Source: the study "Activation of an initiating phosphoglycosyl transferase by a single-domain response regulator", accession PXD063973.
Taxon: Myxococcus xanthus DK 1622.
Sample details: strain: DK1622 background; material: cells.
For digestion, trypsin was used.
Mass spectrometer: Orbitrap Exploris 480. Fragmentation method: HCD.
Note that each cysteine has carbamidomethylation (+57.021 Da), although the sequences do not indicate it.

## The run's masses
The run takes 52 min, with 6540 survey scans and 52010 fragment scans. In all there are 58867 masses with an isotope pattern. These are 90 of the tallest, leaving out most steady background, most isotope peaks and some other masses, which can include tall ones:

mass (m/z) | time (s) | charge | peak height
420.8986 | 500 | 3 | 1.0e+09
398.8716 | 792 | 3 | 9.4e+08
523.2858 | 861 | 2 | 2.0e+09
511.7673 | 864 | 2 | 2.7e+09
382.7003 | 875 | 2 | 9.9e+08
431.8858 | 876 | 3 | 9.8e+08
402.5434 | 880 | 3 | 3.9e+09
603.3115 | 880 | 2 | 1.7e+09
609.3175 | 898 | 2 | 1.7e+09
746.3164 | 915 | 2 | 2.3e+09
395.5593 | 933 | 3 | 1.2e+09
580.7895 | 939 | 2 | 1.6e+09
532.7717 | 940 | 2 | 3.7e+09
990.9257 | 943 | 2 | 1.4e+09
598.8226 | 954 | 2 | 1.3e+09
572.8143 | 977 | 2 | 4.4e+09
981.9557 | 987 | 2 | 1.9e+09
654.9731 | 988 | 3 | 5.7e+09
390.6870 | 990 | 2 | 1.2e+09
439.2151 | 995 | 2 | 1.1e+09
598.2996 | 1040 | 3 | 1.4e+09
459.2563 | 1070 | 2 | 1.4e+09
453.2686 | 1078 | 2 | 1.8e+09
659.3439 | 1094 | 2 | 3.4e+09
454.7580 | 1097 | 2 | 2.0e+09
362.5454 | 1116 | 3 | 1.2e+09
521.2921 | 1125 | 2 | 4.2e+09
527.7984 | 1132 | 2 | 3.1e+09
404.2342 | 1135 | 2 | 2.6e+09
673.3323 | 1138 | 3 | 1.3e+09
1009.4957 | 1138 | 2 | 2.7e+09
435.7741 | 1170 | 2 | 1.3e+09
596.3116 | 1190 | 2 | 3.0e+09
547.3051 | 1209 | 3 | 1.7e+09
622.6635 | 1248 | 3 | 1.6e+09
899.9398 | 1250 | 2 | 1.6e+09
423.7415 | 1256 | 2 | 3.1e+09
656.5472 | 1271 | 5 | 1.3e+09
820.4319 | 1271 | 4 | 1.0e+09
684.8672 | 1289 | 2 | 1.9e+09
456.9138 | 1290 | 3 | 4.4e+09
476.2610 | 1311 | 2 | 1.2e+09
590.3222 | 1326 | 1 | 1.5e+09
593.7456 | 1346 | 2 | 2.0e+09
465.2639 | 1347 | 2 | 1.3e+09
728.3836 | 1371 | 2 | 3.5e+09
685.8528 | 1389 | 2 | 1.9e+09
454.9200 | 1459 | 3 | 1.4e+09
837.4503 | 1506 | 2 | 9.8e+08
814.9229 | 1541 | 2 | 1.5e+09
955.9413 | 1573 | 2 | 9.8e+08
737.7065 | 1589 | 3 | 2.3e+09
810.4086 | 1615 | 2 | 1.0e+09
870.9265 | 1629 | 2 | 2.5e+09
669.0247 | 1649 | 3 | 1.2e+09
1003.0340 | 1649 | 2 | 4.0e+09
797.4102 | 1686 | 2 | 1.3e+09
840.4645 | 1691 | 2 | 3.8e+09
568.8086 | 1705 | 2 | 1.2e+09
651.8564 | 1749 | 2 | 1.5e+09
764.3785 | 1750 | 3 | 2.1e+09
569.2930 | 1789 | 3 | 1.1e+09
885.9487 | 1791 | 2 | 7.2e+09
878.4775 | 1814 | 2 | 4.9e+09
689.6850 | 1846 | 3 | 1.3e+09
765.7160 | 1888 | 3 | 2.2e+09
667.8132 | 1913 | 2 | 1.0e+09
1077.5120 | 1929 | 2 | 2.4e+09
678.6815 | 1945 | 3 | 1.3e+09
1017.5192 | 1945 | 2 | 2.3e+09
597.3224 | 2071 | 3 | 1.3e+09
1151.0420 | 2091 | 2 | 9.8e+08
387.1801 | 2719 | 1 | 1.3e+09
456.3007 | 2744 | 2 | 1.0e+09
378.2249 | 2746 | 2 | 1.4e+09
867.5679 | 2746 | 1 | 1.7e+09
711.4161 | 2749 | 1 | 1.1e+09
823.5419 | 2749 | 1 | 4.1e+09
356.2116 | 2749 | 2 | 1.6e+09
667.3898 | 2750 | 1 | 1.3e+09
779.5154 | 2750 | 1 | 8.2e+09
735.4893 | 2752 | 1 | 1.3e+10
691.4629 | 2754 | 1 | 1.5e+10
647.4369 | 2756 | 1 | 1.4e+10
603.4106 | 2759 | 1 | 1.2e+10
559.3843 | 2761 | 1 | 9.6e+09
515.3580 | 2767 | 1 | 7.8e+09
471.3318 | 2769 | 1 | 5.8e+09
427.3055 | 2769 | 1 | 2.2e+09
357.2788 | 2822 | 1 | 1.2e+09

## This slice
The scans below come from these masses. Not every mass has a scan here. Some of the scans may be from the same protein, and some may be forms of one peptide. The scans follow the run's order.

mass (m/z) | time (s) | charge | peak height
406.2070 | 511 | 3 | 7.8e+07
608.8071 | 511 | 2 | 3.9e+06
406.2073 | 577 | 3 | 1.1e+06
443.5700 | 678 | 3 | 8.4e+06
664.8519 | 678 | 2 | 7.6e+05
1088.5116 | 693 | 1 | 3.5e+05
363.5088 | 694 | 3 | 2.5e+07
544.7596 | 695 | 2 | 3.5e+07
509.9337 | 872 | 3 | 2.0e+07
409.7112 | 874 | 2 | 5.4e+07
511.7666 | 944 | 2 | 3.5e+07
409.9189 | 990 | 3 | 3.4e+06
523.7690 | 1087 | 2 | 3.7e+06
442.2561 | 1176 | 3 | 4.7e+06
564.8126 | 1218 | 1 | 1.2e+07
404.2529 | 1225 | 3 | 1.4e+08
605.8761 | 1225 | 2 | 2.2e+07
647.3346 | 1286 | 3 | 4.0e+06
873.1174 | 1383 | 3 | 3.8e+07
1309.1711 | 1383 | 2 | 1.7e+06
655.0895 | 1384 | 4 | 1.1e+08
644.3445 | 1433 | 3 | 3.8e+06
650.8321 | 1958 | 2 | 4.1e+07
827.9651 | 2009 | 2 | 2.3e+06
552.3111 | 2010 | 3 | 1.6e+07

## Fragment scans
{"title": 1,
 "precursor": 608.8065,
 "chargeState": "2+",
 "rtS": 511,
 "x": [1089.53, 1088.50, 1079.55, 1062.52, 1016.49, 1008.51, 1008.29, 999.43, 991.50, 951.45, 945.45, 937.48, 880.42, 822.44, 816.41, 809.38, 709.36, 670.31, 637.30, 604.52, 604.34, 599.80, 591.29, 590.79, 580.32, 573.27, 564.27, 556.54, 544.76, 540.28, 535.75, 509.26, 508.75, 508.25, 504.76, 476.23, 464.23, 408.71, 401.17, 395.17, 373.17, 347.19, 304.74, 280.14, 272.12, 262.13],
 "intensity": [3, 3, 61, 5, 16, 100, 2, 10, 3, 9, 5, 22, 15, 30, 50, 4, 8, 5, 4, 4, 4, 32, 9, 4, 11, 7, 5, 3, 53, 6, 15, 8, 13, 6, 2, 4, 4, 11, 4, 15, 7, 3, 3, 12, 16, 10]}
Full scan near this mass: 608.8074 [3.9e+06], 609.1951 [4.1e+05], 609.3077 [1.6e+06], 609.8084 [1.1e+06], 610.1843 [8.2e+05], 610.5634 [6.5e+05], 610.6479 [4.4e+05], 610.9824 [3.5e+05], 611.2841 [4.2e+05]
Sequence: HAADLENYRK
Chance of being right: 99%
Not ruled out: nothing close
Fragment assignments:
m/z 262.13: b3-18
m/z 280.14: b3
m/z 395.17: b4
m/z 504.76: y8^2
m/z 508.25: b5
m/z 535.75: b9^2
m/z 540.28: y9^2
m/z 580.32: y4
m/z 599.80: precursor-18^2
m/z 637.30: b6
m/z 709.36: y5
m/z 822.44: y6
m/z 937.48: y7
m/z 991.50: y8-17
m/z 1008.51: y8
m/z 1062.52: y9-17
m/z 1079.55: y9

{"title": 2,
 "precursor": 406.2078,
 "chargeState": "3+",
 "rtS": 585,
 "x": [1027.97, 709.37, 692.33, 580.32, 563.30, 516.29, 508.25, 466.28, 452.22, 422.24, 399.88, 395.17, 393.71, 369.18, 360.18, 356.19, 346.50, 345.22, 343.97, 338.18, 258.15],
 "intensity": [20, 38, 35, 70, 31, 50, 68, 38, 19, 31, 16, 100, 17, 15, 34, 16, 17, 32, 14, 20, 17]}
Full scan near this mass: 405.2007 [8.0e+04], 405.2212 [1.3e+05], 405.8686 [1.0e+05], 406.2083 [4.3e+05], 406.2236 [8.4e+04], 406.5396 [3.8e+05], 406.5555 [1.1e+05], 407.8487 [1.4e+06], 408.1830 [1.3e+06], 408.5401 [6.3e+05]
The same neutral mass as scan 1, in a different charge state. The peaks in common include that scan's b4, b5, y4 and y5.
Sequence: HAADLENYRK
Chance of being right: 90%
Not ruled out: nothing close
Fragment assignments:
m/z 395.17: b4
m/z 466.28: y3
m/z 508.25: b5
m/z 563.30: y4-17
m/z 580.32: y4
m/z 709.37: y5

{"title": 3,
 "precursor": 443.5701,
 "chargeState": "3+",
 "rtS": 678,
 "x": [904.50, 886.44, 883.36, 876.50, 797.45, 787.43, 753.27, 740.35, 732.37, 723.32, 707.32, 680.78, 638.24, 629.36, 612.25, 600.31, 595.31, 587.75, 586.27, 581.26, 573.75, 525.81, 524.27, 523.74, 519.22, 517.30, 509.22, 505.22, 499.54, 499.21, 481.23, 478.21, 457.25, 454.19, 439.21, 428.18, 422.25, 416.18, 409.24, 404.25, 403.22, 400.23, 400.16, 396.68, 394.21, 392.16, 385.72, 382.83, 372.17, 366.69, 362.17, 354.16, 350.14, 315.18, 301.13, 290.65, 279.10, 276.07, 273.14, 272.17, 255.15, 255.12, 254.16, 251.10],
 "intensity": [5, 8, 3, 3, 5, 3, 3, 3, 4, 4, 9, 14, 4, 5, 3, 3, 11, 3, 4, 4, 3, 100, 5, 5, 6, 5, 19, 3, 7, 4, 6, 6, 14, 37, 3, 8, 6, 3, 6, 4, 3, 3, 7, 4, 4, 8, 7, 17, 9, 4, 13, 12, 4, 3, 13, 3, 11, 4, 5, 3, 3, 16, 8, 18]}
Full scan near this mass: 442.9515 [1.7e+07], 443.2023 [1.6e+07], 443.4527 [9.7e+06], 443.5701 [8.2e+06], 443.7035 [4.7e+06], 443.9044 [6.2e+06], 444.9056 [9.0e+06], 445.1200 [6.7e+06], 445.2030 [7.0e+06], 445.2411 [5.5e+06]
Sequence: YDPRPAPQASVK
Chance of being right: 90%
Not ruled out: nothing close
Fragment assignments:
m/z 251.10: a2
m/z 279.10: b2
m/z 315.18: y6^2
m/z 404.25: y4
m/z 422.25: internal-PRPA
m/z 517.30: y10-17^2
m/z 525.81: y10^2
m/z 629.36: y6
m/z 797.45: y8

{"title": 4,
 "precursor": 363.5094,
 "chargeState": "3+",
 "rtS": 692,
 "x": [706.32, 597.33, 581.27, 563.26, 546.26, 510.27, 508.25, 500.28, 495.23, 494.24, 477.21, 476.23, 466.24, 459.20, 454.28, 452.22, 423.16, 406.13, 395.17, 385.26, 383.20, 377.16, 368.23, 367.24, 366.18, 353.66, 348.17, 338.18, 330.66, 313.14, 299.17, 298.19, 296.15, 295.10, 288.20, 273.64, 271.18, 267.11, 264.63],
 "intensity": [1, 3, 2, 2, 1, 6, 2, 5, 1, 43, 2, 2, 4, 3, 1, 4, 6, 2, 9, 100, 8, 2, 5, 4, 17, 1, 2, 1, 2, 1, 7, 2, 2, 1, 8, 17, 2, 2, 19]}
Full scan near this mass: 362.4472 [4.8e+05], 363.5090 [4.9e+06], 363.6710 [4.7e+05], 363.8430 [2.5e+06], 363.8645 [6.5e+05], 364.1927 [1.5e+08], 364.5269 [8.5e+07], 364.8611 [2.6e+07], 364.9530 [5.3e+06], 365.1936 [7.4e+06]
Relative to scan 1, the neutral mass is about 128.09 Da lighter. Shared peaks include scan 1's b4 and b5. Shifted by that mass, divided by the ion's charge: that scan's y4 to 452.22 (y3 here), y5 to 581.27 (y4 here), y9^2 to 476.23 (y8^2 here).
Sequence: HAADLENYR
Chance of being right: 90%
Not ruled out: nothing close
Fragment assignments:
m/z 338.18: y2
m/z 377.16: b4-18
m/z 395.17: b4
m/z 452.22: y3
m/z 476.23: y8^2
m/z 508.25: b5
m/z 563.26: y4-18
m/z 581.27: y4
Likely interfering peptide: VHEQPDPLR [z=3] - y2 288.20, b3 366.18, y3 385.26, b4 494.24, y4 500.28, y5 597.33, b6 706.32

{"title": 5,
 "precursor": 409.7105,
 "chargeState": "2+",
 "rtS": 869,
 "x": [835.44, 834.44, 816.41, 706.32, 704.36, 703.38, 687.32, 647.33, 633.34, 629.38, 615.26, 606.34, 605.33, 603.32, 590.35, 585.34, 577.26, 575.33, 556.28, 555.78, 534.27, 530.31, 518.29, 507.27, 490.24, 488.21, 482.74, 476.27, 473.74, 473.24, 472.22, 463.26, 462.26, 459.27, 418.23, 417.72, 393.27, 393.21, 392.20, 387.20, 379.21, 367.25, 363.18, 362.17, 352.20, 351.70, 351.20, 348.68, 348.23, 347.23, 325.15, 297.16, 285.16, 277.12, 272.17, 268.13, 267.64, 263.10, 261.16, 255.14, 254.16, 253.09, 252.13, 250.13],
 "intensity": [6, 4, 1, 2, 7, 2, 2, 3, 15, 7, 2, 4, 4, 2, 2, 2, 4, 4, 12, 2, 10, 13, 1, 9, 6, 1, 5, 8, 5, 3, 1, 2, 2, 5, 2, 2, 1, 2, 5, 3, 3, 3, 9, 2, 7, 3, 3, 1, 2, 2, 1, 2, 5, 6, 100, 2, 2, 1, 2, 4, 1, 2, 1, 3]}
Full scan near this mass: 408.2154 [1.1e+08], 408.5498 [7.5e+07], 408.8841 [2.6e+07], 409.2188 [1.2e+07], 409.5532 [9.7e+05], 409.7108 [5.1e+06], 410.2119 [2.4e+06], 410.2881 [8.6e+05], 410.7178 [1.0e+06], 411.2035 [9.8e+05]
Sequence: GQVFDPR
Chance of being right: 90%
Not ruled out: nothing close
Fragment assignments:
m/z 254.16: y2-18
m/z 255.14: y2-17
m/z 263.10: internal-FD
m/z 267.64: y4^2
m/z 268.13: b3-17
m/z 272.17: y2
m/z 285.16: b3
m/z 387.20: y3
m/z 534.27: y4
m/z 633.34: y5

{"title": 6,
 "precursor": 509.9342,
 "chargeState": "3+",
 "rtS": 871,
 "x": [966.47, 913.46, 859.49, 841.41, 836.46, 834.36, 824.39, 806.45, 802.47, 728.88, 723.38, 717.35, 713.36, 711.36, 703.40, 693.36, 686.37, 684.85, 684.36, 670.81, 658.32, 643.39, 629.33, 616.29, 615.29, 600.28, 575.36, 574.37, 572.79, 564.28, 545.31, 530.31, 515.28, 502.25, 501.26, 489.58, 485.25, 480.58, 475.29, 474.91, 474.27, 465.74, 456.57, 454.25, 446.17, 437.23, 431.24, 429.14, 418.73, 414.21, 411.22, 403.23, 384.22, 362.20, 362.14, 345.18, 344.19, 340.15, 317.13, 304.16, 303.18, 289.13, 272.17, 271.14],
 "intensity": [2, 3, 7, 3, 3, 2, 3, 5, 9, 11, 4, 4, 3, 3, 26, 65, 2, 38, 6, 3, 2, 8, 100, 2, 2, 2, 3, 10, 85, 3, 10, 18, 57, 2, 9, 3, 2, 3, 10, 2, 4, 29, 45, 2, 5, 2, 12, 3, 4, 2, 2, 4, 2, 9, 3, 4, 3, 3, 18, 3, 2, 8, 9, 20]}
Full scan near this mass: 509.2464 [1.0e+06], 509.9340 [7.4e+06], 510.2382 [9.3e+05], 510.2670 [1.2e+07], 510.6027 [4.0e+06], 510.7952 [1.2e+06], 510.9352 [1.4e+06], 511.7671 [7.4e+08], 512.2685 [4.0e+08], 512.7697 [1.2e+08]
Sequence: AAQLDVGRGDAAVER
Chance of being right: 99%
Not ruled out: nothing close
Fragment assignments:
m/z 271.14: b3
m/z 304.16: y2
m/z 384.22: b4
m/z 403.23: y3
m/z 437.23: y8^2
m/z 465.74: y9^2
m/z 474.27: y4
m/z 515.28: y10^2
m/z 572.79: y11^2
m/z 629.33: y12^2
m/z 684.36: y13-18^2
m/z 684.85: y13-17^2
m/z 693.36: y13^2
m/z 717.35: y7
m/z 728.88: y14^2
m/z 913.46: y9-17
m/z 966.47: b10-17
Likely interfering peptide: CGVEVIQSK [z=2] - b3 317.13, y3 362.20, b4 446.17, y6 703.40, y7 802.47, y8 859.49

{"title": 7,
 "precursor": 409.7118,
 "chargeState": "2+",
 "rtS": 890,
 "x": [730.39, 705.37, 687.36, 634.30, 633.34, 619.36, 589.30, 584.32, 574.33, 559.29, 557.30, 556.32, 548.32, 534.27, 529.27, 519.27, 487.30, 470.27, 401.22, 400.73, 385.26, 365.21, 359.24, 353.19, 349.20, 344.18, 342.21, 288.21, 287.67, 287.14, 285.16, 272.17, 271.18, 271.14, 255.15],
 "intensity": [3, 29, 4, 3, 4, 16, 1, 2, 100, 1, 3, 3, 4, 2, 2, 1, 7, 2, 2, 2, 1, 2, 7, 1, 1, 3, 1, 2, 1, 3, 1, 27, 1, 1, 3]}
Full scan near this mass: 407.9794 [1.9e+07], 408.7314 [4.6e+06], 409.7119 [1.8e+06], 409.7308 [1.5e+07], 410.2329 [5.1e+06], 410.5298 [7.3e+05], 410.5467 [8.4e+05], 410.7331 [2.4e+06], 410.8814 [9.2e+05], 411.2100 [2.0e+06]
Same precursor as scan 5 and at about the same time. Shared peaks include that scan's b3, y2, y4 and y5.
Sequence: GQVFDPR
Chance of being right: 90%
Not ruled out: nothing close
Fragment assignments:
m/z 255.15: y2-17
m/z 272.17: y2
m/z 285.16: b3
m/z 534.27: y4
m/z 633.34: y5

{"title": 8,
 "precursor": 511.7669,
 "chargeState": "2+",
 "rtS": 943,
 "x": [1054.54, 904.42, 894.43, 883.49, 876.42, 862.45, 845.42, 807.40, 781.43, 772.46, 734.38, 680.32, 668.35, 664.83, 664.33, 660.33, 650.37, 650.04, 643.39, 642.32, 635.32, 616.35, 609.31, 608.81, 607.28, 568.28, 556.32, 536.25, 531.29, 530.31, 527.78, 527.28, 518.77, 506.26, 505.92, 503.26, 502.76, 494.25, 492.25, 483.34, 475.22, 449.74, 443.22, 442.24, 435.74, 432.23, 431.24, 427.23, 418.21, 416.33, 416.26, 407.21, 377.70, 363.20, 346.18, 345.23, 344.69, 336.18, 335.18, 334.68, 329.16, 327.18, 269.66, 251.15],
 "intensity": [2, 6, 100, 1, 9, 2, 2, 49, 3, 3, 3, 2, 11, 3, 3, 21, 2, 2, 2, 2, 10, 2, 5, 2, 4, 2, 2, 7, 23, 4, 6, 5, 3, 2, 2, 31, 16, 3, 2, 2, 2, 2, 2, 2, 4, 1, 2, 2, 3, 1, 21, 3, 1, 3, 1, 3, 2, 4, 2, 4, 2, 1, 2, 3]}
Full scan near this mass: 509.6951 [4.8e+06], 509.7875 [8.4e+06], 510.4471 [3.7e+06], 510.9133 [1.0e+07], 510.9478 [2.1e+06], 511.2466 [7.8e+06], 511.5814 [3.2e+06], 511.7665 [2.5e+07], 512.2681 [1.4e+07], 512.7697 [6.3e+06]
Sequence: KSFEDALGR
Chance of being right: 99%
Not ruled out: nothing close
Fragment assignments:
m/z 345.23: y3
m/z 346.18: b3-17
m/z 363.20: b3
m/z 416.26: y4
m/z 475.22: b4-17
m/z 492.25: b4
m/z 502.76: precursor-18^2
m/z 503.26: precursor-17^2
m/z 531.29: y5
m/z 607.28: b5
m/z 642.32: y6-18
m/z 660.33: y6
m/z 807.40: y7
m/z 876.42: y8-18
m/z 894.43: y8

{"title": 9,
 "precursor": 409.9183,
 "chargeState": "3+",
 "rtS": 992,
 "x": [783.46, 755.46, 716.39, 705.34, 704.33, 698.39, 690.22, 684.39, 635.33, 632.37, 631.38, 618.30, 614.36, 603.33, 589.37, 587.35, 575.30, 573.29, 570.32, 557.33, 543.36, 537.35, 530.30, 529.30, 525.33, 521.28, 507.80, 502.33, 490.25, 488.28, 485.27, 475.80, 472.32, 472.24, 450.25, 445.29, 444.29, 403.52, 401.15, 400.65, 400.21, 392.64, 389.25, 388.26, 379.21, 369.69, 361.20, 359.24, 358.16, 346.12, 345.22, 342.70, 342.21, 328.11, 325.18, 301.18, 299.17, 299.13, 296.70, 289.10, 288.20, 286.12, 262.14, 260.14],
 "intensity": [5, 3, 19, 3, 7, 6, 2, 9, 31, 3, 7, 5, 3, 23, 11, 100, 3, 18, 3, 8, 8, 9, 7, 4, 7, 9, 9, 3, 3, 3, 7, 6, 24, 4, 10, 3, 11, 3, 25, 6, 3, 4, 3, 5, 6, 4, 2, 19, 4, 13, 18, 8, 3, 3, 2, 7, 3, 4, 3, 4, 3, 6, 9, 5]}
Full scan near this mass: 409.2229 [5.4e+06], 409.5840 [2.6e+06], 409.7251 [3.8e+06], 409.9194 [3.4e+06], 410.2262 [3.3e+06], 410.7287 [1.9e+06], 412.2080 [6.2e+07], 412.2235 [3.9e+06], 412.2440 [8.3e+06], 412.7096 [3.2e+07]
Sequence: LVRPAM[Oxidation]VVVAR isolated at M+1
Chance of being right: 80%
Not ruled out: other (20%)
Fragment assignments:
m/z 342.70: b6^2
m/z 345.22: y3
m/z 444.29: y4
m/z 475.80: y9-64^2
m/z 507.80: y9^2
m/z 525.33: y10-64^2
m/z 537.35: b5
m/z 543.36: y5
m/z 557.33: y10^2
m/z 684.39: b6
m/z 755.46: a7
m/z 783.46: b7

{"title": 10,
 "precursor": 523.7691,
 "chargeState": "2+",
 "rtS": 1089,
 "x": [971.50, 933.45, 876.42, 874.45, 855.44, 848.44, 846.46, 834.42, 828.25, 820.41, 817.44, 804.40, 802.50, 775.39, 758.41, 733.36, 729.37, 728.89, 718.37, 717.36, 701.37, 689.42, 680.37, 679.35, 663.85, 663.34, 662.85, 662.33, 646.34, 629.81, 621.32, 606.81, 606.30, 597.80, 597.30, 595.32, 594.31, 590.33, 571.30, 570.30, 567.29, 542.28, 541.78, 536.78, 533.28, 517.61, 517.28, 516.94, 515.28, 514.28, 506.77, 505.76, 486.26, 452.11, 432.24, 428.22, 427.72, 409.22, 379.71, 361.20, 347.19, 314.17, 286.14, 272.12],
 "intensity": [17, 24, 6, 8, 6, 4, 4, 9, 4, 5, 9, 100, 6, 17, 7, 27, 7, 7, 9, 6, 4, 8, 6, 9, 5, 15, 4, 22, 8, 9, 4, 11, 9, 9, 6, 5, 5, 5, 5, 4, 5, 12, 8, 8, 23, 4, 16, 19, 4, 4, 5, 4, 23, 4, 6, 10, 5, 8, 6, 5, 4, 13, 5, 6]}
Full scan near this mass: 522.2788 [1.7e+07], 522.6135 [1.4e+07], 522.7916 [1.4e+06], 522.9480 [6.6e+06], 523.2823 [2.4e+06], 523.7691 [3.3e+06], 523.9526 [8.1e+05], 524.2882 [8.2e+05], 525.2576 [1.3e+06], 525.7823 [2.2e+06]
Sequence: LEAAETAWR
Chance of being right: 99%
Not ruled out: nothing close
Fragment assignments:
m/z 272.12: internal-EAA
m/z 314.17: b3
m/z 361.20: y2
m/z 432.24: y3
m/z 515.28: y4-18
m/z 533.28: y4
m/z 662.33: y5
m/z 733.36: y6
m/z 804.40: y7
m/z 933.45: y8
Likely interfering peptide: VIVADTPGHIQYTR [z=3] - y4 567.29, y5 680.37, y6 817.44, y7 874.45, y8 971.50

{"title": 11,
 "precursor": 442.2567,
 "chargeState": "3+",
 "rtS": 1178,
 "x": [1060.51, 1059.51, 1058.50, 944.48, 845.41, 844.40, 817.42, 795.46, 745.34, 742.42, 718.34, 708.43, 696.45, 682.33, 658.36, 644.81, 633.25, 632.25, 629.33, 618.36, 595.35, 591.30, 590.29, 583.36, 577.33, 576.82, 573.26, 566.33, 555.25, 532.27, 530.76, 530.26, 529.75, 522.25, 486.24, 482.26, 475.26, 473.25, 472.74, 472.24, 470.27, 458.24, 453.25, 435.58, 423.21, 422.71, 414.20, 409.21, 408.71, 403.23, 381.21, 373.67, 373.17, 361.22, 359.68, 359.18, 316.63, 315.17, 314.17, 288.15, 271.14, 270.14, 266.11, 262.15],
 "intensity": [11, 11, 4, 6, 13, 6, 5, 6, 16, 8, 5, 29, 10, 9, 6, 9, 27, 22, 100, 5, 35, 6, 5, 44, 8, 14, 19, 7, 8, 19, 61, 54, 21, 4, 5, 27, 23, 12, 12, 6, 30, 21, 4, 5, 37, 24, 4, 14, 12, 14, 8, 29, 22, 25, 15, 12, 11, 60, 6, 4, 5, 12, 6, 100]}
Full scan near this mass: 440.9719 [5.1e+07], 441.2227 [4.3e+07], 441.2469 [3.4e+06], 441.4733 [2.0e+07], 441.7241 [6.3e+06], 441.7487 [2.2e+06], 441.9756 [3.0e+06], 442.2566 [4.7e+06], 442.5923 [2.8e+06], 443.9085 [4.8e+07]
Sequence: KAAQALLPEVER
Chance of being right: 90%
Not ruled out: nothing close
Fragment assignments:
m/z 315.17: y5^2
m/z 403.23: y3
m/z 453.25: b5-17
m/z 470.27: b5
m/z 532.27: y4
m/z 566.33: b6-17
m/z 583.36: b6
m/z 629.33: y5
m/z 696.45: b7
m/z 742.42: y6
Likely interfering peptide: DQHNHIVVDLDNVSR [z=4] - y2 262.15, y3 361.22, y4 475.26, y5 590.29, b6 745.34, b7 844.40, b9 1058.50

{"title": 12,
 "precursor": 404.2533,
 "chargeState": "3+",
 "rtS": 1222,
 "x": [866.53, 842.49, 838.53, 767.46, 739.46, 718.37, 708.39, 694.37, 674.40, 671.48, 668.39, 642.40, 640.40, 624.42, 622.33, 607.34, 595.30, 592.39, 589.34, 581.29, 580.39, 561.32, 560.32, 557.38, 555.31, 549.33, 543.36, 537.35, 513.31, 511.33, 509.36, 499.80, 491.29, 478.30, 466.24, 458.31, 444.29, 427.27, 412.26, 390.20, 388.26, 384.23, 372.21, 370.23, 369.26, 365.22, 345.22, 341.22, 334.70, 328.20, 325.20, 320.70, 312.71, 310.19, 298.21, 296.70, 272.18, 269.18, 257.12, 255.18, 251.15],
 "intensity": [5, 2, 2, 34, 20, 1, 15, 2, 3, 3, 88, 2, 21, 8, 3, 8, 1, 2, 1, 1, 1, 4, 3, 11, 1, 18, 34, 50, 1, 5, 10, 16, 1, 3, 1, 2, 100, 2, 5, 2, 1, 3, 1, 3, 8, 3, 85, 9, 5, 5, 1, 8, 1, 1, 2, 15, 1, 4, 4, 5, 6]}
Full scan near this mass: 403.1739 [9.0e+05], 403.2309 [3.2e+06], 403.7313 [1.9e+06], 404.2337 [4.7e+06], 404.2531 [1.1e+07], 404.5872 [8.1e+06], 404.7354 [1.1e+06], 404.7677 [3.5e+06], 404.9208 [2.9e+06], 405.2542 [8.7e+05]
Sequence: LVRPAMVVVAR
Chance of being right: 99%
Not ruled out: nothing close
Fragment assignments:
m/z 269.18: b5^2
m/z 272.18: y5^2
m/z 298.21: internal-VVV
m/z 325.20: internal-RPA
m/z 328.20: y3-17
m/z 334.70: b6^2
m/z 345.22: y3
m/z 369.26: b3
m/z 384.23: b7^2
m/z 427.27: y4-17
m/z 444.29: y4
m/z 491.29: y9-17^2
m/z 499.80: y9^2
m/z 509.36: a5
m/z 537.35: b5
m/z 543.36: y5
m/z 549.33: y10^2
m/z 640.40: a6
m/z 668.39: b6
m/z 674.40: y6
m/z 739.46: a7
m/z 767.46: b7
m/z 838.53: a8
m/z 842.49: y8
m/z 866.53: b8

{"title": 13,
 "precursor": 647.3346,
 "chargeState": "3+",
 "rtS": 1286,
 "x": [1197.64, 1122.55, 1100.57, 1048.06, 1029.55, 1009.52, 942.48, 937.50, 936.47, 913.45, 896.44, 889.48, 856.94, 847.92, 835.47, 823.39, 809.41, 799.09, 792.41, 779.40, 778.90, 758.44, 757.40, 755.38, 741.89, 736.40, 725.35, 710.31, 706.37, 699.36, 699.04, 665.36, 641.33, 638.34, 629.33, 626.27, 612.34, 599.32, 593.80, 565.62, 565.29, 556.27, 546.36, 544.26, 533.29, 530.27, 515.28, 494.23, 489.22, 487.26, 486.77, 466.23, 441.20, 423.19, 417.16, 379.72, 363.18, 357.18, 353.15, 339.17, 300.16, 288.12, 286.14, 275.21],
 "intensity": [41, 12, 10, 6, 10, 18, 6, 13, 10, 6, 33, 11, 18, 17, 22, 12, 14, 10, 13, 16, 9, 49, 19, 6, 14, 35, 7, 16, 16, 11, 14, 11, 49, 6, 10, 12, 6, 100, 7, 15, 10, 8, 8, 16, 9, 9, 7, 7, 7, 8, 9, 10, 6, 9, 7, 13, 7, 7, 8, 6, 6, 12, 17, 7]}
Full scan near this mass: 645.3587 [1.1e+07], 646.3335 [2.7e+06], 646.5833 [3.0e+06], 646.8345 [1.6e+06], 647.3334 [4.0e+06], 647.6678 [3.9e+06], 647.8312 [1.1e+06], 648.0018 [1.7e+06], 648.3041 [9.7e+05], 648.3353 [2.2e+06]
Sequence: QVETADVPAGHVAYEVVR
Chance of being right: 99%
Not ruled out: nothing close
Fragment assignments:
m/z 286.14: internal-ADV
m/z 288.12: internal-TAD
m/z 339.17: b3-18
m/z 357.18: b3
m/z 363.18: internal-PAGH
m/z 417.16: internal-ETAD
m/z 441.20: b4-17
m/z 486.77: y8^2
m/z 515.28: y9^2
m/z 544.26: b11-18^2
m/z 593.80: b12-18^2
m/z 599.32: y11^2
m/z 626.27: b6-18
m/z 641.33: precursor-18^3
m/z 665.36: y5
m/z 706.37: y13^2
m/z 725.35: b7-18
m/z 736.40: y6
m/z 741.89: y14^2
m/z 792.41: y15^2
m/z 835.47: y7
m/z 847.92: y16-18^2
m/z 856.94: y16^2
m/z 1029.55: y9
m/z 1197.64: y11

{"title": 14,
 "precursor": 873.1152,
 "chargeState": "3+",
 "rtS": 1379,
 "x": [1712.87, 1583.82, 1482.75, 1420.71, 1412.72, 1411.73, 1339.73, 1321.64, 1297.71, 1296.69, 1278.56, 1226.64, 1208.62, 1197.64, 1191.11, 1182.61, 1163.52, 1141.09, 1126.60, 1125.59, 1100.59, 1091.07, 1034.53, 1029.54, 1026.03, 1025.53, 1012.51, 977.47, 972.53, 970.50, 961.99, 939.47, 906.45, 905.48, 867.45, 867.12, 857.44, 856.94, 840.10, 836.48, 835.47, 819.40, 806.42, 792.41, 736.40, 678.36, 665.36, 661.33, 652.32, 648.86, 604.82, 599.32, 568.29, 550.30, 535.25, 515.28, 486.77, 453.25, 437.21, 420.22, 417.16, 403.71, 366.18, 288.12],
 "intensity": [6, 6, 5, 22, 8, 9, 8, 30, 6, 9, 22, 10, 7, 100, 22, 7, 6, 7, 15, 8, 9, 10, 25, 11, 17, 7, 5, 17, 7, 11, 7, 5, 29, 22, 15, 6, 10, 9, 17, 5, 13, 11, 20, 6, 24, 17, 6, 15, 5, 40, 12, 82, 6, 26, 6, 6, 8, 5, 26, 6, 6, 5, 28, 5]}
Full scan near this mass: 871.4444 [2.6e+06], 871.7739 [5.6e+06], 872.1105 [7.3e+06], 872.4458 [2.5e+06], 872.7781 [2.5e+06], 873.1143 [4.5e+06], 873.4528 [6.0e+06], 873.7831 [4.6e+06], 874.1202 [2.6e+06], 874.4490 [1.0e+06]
Relative to scan 13, this peptide measures about 677.34 Da heavier. Shared peaks include scan 13's y7, y8^2, y9, y9^2, y11, y11^2, y15^2 and y16^2. Moved by the same mass: that scan's b3 to 1034.53 (b9 here).
Sequence: VHEAIQQVETADVPAGHVAYEVVR
Chance of being right: 99%
Not ruled out: nothing close
Fragment assignments:
m/z 288.12: internal-TAD
m/z 366.18: b3
m/z 403.71: b7^2
m/z 417.16: internal-ETAD
m/z 437.21: b4
m/z 453.25: b8^2
m/z 486.77: y8^2
m/z 515.28: y9^2
m/z 550.30: b5
m/z 568.29: b10^2
m/z 599.32: y11^2
m/z 648.86: y12^2
m/z 652.32: b12-18^2
m/z 661.33: b12^2
m/z 665.36: y5
m/z 678.36: b6
m/z 736.40: y6
m/z 792.41: y15^2
m/z 806.42: b7
m/z 835.47: y7
m/z 840.10: y23^3
m/z 856.94: y16^2
m/z 857.44: y16^2 iso1
m/z 867.12: precursor-18^3
m/z 867.45: precursor-17^3
m/z 905.48: b8
m/z 961.99: y18-17^2
m/z 970.50: y18^2
m/z 972.53: y8
m/z 1012.51: y9-17
m/z 1025.53: y19-18^2
m/z 1026.03: y19-17^2
m/z 1029.54: y9
m/z 1034.53: b9
m/z 1091.07: y20^2
m/z 1100.59: y10
m/z 1126.60: y21^2
m/z 1182.61: y22-17^2
m/z 1191.11: y22^2
m/z 1197.64: y11
m/z 1296.69: y12
m/z 1321.64: b12
m/z 1411.73: y13
m/z 1420.71: b13
m/z 1482.75: y14
m/z 1583.82: y15
m/z 1712.87: y16
Likely interfering peptide: VQADIRAEELTINGEASGNIDASSR [z=3] - y4 420.22, y5 535.25, y8 819.40, y10 977.47, b10 1125.59, y12 1163.52, b11 1226.64, b12 1339.73

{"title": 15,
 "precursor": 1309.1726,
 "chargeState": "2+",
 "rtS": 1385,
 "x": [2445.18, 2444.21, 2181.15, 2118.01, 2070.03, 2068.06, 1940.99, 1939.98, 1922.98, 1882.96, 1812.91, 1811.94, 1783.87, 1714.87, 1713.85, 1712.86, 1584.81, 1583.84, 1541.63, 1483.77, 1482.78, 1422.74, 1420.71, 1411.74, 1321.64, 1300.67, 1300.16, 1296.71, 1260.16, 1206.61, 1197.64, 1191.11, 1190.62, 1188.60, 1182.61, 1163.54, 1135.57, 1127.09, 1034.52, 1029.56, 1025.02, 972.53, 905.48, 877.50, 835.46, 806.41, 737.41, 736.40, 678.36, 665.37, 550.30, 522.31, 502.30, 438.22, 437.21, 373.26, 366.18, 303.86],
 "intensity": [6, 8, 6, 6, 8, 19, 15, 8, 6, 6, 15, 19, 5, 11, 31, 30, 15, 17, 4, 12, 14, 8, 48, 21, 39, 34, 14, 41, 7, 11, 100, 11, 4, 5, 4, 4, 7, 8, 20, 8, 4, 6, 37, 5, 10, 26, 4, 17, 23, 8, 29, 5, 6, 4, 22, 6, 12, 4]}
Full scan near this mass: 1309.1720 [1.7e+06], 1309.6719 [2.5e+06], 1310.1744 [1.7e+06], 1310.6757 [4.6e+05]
The same neutral mass as scan 14, in a different charge state and at about the same time. Shared peaks include that scan's y8, y9, y11, y12, y13, y15, y16 and y22^2.
Sequence: VHEAIQQVETADVPAGHVAYEVVR
Chance of being right: 99%
Not ruled out: nothing close
Fragment assignments:
m/z 366.18: b3
m/z 373.26: y3
m/z 437.21: b4
m/z 502.30: y4
m/z 550.30: b5
m/z 665.37: y5
m/z 678.36: b6
m/z 736.40: y6
m/z 806.41: b7
m/z 835.46: y7
m/z 905.48: b8
m/z 972.53: y8
m/z 1029.56: y9
m/z 1034.52: b9
m/z 1135.57: b10
m/z 1182.61: y22-17^2
m/z 1188.60: b11-18
m/z 1191.11: y22^2
m/z 1197.64: y11
m/z 1206.61: b11
m/z 1296.71: y12
m/z 1300.16: precursor-18^2
m/z 1300.67: precursor-17^2
m/z 1321.64: b12
m/z 1411.74: y13
m/z 1420.71: b13
m/z 1482.78: y14
m/z 1583.84: y15
m/z 1712.86: y16
m/z 1811.94: y17
m/z 1922.98: y18-17
m/z 1939.98: y18
m/z 1940.99: y18 iso1
m/z 2068.06: y19
m/z 2181.15: y20

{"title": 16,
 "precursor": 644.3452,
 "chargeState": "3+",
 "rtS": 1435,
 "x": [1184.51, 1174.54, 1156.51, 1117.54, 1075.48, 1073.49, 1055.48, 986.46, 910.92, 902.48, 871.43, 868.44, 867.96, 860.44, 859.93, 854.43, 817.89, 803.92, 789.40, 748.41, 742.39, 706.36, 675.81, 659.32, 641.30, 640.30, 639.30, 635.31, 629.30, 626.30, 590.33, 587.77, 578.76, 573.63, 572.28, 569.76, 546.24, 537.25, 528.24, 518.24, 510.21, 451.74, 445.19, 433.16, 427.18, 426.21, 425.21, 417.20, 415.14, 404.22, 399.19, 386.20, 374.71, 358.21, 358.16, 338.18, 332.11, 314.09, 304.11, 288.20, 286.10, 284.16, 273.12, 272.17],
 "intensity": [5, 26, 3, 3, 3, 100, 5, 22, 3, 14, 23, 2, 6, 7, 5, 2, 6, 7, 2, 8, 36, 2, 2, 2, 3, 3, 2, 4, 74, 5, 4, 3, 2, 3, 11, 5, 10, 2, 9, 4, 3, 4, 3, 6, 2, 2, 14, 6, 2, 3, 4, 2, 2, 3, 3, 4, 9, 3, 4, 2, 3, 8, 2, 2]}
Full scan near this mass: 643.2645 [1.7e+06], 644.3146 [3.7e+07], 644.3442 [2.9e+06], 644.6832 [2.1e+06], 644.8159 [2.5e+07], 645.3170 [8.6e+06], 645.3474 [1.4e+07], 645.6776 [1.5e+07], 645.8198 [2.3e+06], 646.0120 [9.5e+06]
Sequence: LVAALLAHGEALCHTAAGR
Chance of being right: 60%
Not ruled out: other (40%)
Fragment assignments:
m/z 573.63: y17^3
m/z 640.30: y12^2
m/z 675.81: y13^2
m/z 859.93: y17^2
m/z 860.44: y17^2 iso1
Likely interfering peptide: LTSDELGFSYR [z=2] - y2 338.18, b4 417.20, y3 425.21, b5 546.24, y4 572.28, y5 629.30, y6 742.39, y7 871.43, y8 986.46, y9 1073.49, y10 1174.54

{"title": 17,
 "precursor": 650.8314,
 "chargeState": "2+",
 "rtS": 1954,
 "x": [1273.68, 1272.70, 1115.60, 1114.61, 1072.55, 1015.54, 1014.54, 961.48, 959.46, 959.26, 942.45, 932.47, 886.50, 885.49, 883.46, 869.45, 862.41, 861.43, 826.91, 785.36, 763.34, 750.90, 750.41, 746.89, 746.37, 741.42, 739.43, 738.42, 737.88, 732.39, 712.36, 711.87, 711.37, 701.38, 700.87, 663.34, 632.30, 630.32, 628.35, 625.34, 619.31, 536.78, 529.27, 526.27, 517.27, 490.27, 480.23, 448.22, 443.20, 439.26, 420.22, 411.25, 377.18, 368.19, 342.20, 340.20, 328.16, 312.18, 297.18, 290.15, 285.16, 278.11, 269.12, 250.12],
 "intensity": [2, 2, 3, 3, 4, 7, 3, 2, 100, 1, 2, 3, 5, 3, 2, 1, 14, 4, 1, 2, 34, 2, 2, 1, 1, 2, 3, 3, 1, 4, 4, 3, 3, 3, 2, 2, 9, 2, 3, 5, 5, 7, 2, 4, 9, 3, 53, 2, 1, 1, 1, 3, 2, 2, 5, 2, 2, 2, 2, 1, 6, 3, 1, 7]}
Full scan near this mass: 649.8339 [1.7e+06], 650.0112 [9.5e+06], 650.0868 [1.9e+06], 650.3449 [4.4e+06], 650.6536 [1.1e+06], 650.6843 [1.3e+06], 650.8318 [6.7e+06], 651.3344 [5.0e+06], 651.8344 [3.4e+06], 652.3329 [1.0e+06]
Sequence: DLLPVMDNLDR
Chance of being right: 99%
Not ruled out: nothing close
Fragment assignments:
m/z 290.15: y2
m/z 342.20: b3
m/z 439.26: b4
m/z 443.20: internal-PVMD
m/z 480.23: y8^2
m/z 517.27: y4
m/z 536.78: y9^2
m/z 632.30: y5
m/z 763.34: y6
m/z 862.41: y7
m/z 959.46: y8
m/z 1072.55: y9
Likely interfering peptide: TATEQVVASMAEIEDVTR [z=3] - y5 619.31, y6 732.39, y7 861.43, y8 932.47

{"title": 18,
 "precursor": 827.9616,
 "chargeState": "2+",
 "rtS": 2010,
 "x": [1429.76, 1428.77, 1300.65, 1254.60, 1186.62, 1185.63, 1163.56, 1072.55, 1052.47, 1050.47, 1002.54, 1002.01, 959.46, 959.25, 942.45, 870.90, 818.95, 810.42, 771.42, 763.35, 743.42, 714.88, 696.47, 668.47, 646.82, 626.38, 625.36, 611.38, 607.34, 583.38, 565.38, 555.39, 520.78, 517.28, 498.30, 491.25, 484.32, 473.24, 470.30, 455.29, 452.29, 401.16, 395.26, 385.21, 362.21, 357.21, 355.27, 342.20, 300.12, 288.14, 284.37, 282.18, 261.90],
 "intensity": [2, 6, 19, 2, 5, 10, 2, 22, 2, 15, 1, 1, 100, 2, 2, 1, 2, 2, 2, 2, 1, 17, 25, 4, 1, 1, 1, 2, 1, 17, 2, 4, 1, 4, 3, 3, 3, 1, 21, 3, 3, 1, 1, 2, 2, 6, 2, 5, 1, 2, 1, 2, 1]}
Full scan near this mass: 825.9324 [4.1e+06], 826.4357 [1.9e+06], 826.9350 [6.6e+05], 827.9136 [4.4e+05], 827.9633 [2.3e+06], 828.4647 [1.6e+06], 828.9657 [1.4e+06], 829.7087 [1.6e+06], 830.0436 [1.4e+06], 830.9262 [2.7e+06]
Relative to scan 17, this peptide measures about 354.26 Da heavier. Shared peaks include scan 17's y4, y6, y8 and y9. Shifted by that mass: scan 17's b3 to 696.47 (b6 here).
Sequence: LLKDLLPVMDNLDR
Chance of being right: 99%
Not ruled out: nothing close
Fragment assignments:
m/z 342.20: internal-DLL
m/z 355.27: b3
m/z 357.21: internal-LKD
m/z 452.29: b4-18
m/z 470.30: b4
m/z 517.28: y4
m/z 555.39: a5
m/z 565.38: b5-18
m/z 583.38: b5
m/z 668.47: a6
m/z 696.47: b6
m/z 714.88: y12^2
m/z 763.35: y6
m/z 771.42: y13^2
m/z 818.95: precursor-18^2
m/z 942.45: y8-17
m/z 959.46: y8
m/z 1072.55: y9
m/z 1185.63: y10
m/z 1300.65: y11
m/z 1428.77: y12

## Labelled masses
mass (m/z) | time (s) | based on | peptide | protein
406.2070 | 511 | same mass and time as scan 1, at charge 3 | HAADLENYRK | grpE
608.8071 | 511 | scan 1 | HAADLENYRK | grpE
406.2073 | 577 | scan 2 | HAADLENYRK | grpE
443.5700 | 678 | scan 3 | YDPRPAPQASVK | Uncharacterized protein (Q1DAK7)
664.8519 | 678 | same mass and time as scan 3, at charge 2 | YDPRPAPQASVK | Uncharacterized protein (Q1DAK7)
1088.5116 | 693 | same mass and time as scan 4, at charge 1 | HAADLENYR | grpE
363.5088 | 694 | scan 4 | HAADLENYR | grpE
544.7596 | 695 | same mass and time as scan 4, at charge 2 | HAADLENYR | grpE
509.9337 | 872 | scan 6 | AAQLDVGRGDAAVER | Uncharacterized protein (Q1DAK7)
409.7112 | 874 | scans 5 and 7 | GQVFDPR | grpE
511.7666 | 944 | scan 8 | KSFEDALGR | grpE
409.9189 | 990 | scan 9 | LVRPAM[Oxidation]VVVAR isolated at M+1 (uncertain) | grpE, if the peptide is right
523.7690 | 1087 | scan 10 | LEAAETAWR | Uncharacterized protein (Q1DAK7)
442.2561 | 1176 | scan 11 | KAAQALLPEVER | Uncharacterized protein (Q1DAK7)
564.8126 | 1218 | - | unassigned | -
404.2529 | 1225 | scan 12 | LVRPAMVVVAR | grpE
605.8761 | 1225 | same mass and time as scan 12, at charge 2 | LVRPAMVVVAR | grpE
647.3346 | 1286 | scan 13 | QVETADVPAGHVAYEVVR | grpE
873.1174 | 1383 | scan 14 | VHEAIQQVETADVPAGHVAYEVVR | grpE
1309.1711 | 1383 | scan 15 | VHEAIQQVETADVPAGHVAYEVVR | grpE
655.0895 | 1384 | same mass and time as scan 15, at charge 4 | VHEAIQQVETADVPAGHVAYEVVR | grpE
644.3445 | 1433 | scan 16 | LVAALLAHGEALCHTAAGR (uncertain) | Uncharacterized protein (Q1DAK7), if the peptide is right
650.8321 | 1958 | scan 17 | DLLPVMDNLDR | grpE
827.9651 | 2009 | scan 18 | LLKDLLPVMDNLDR | grpE
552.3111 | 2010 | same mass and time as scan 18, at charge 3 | LLKDLLPVMDNLDR | grpE

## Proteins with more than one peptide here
- Scans 1, 2, 4, 5, 7, 8, 12, 13, 14, 15, 17 and 18: 9 peptides of Protein GrpE (grpE, P95333). These scans cover residues 86-95, 112-125, 148-156, 166-196 and 204-214 of its 255 residues. Scan 9 may belong here too.
- Scans 3, 6, 10 and 11: 4 peptides of Uncharacterized protein (MXAN_2087, Q1DAK7). These scans cover residues 18-32, 59-70, 110-118 and 153-164 of its 358 residues. Scan 16 may belong here too.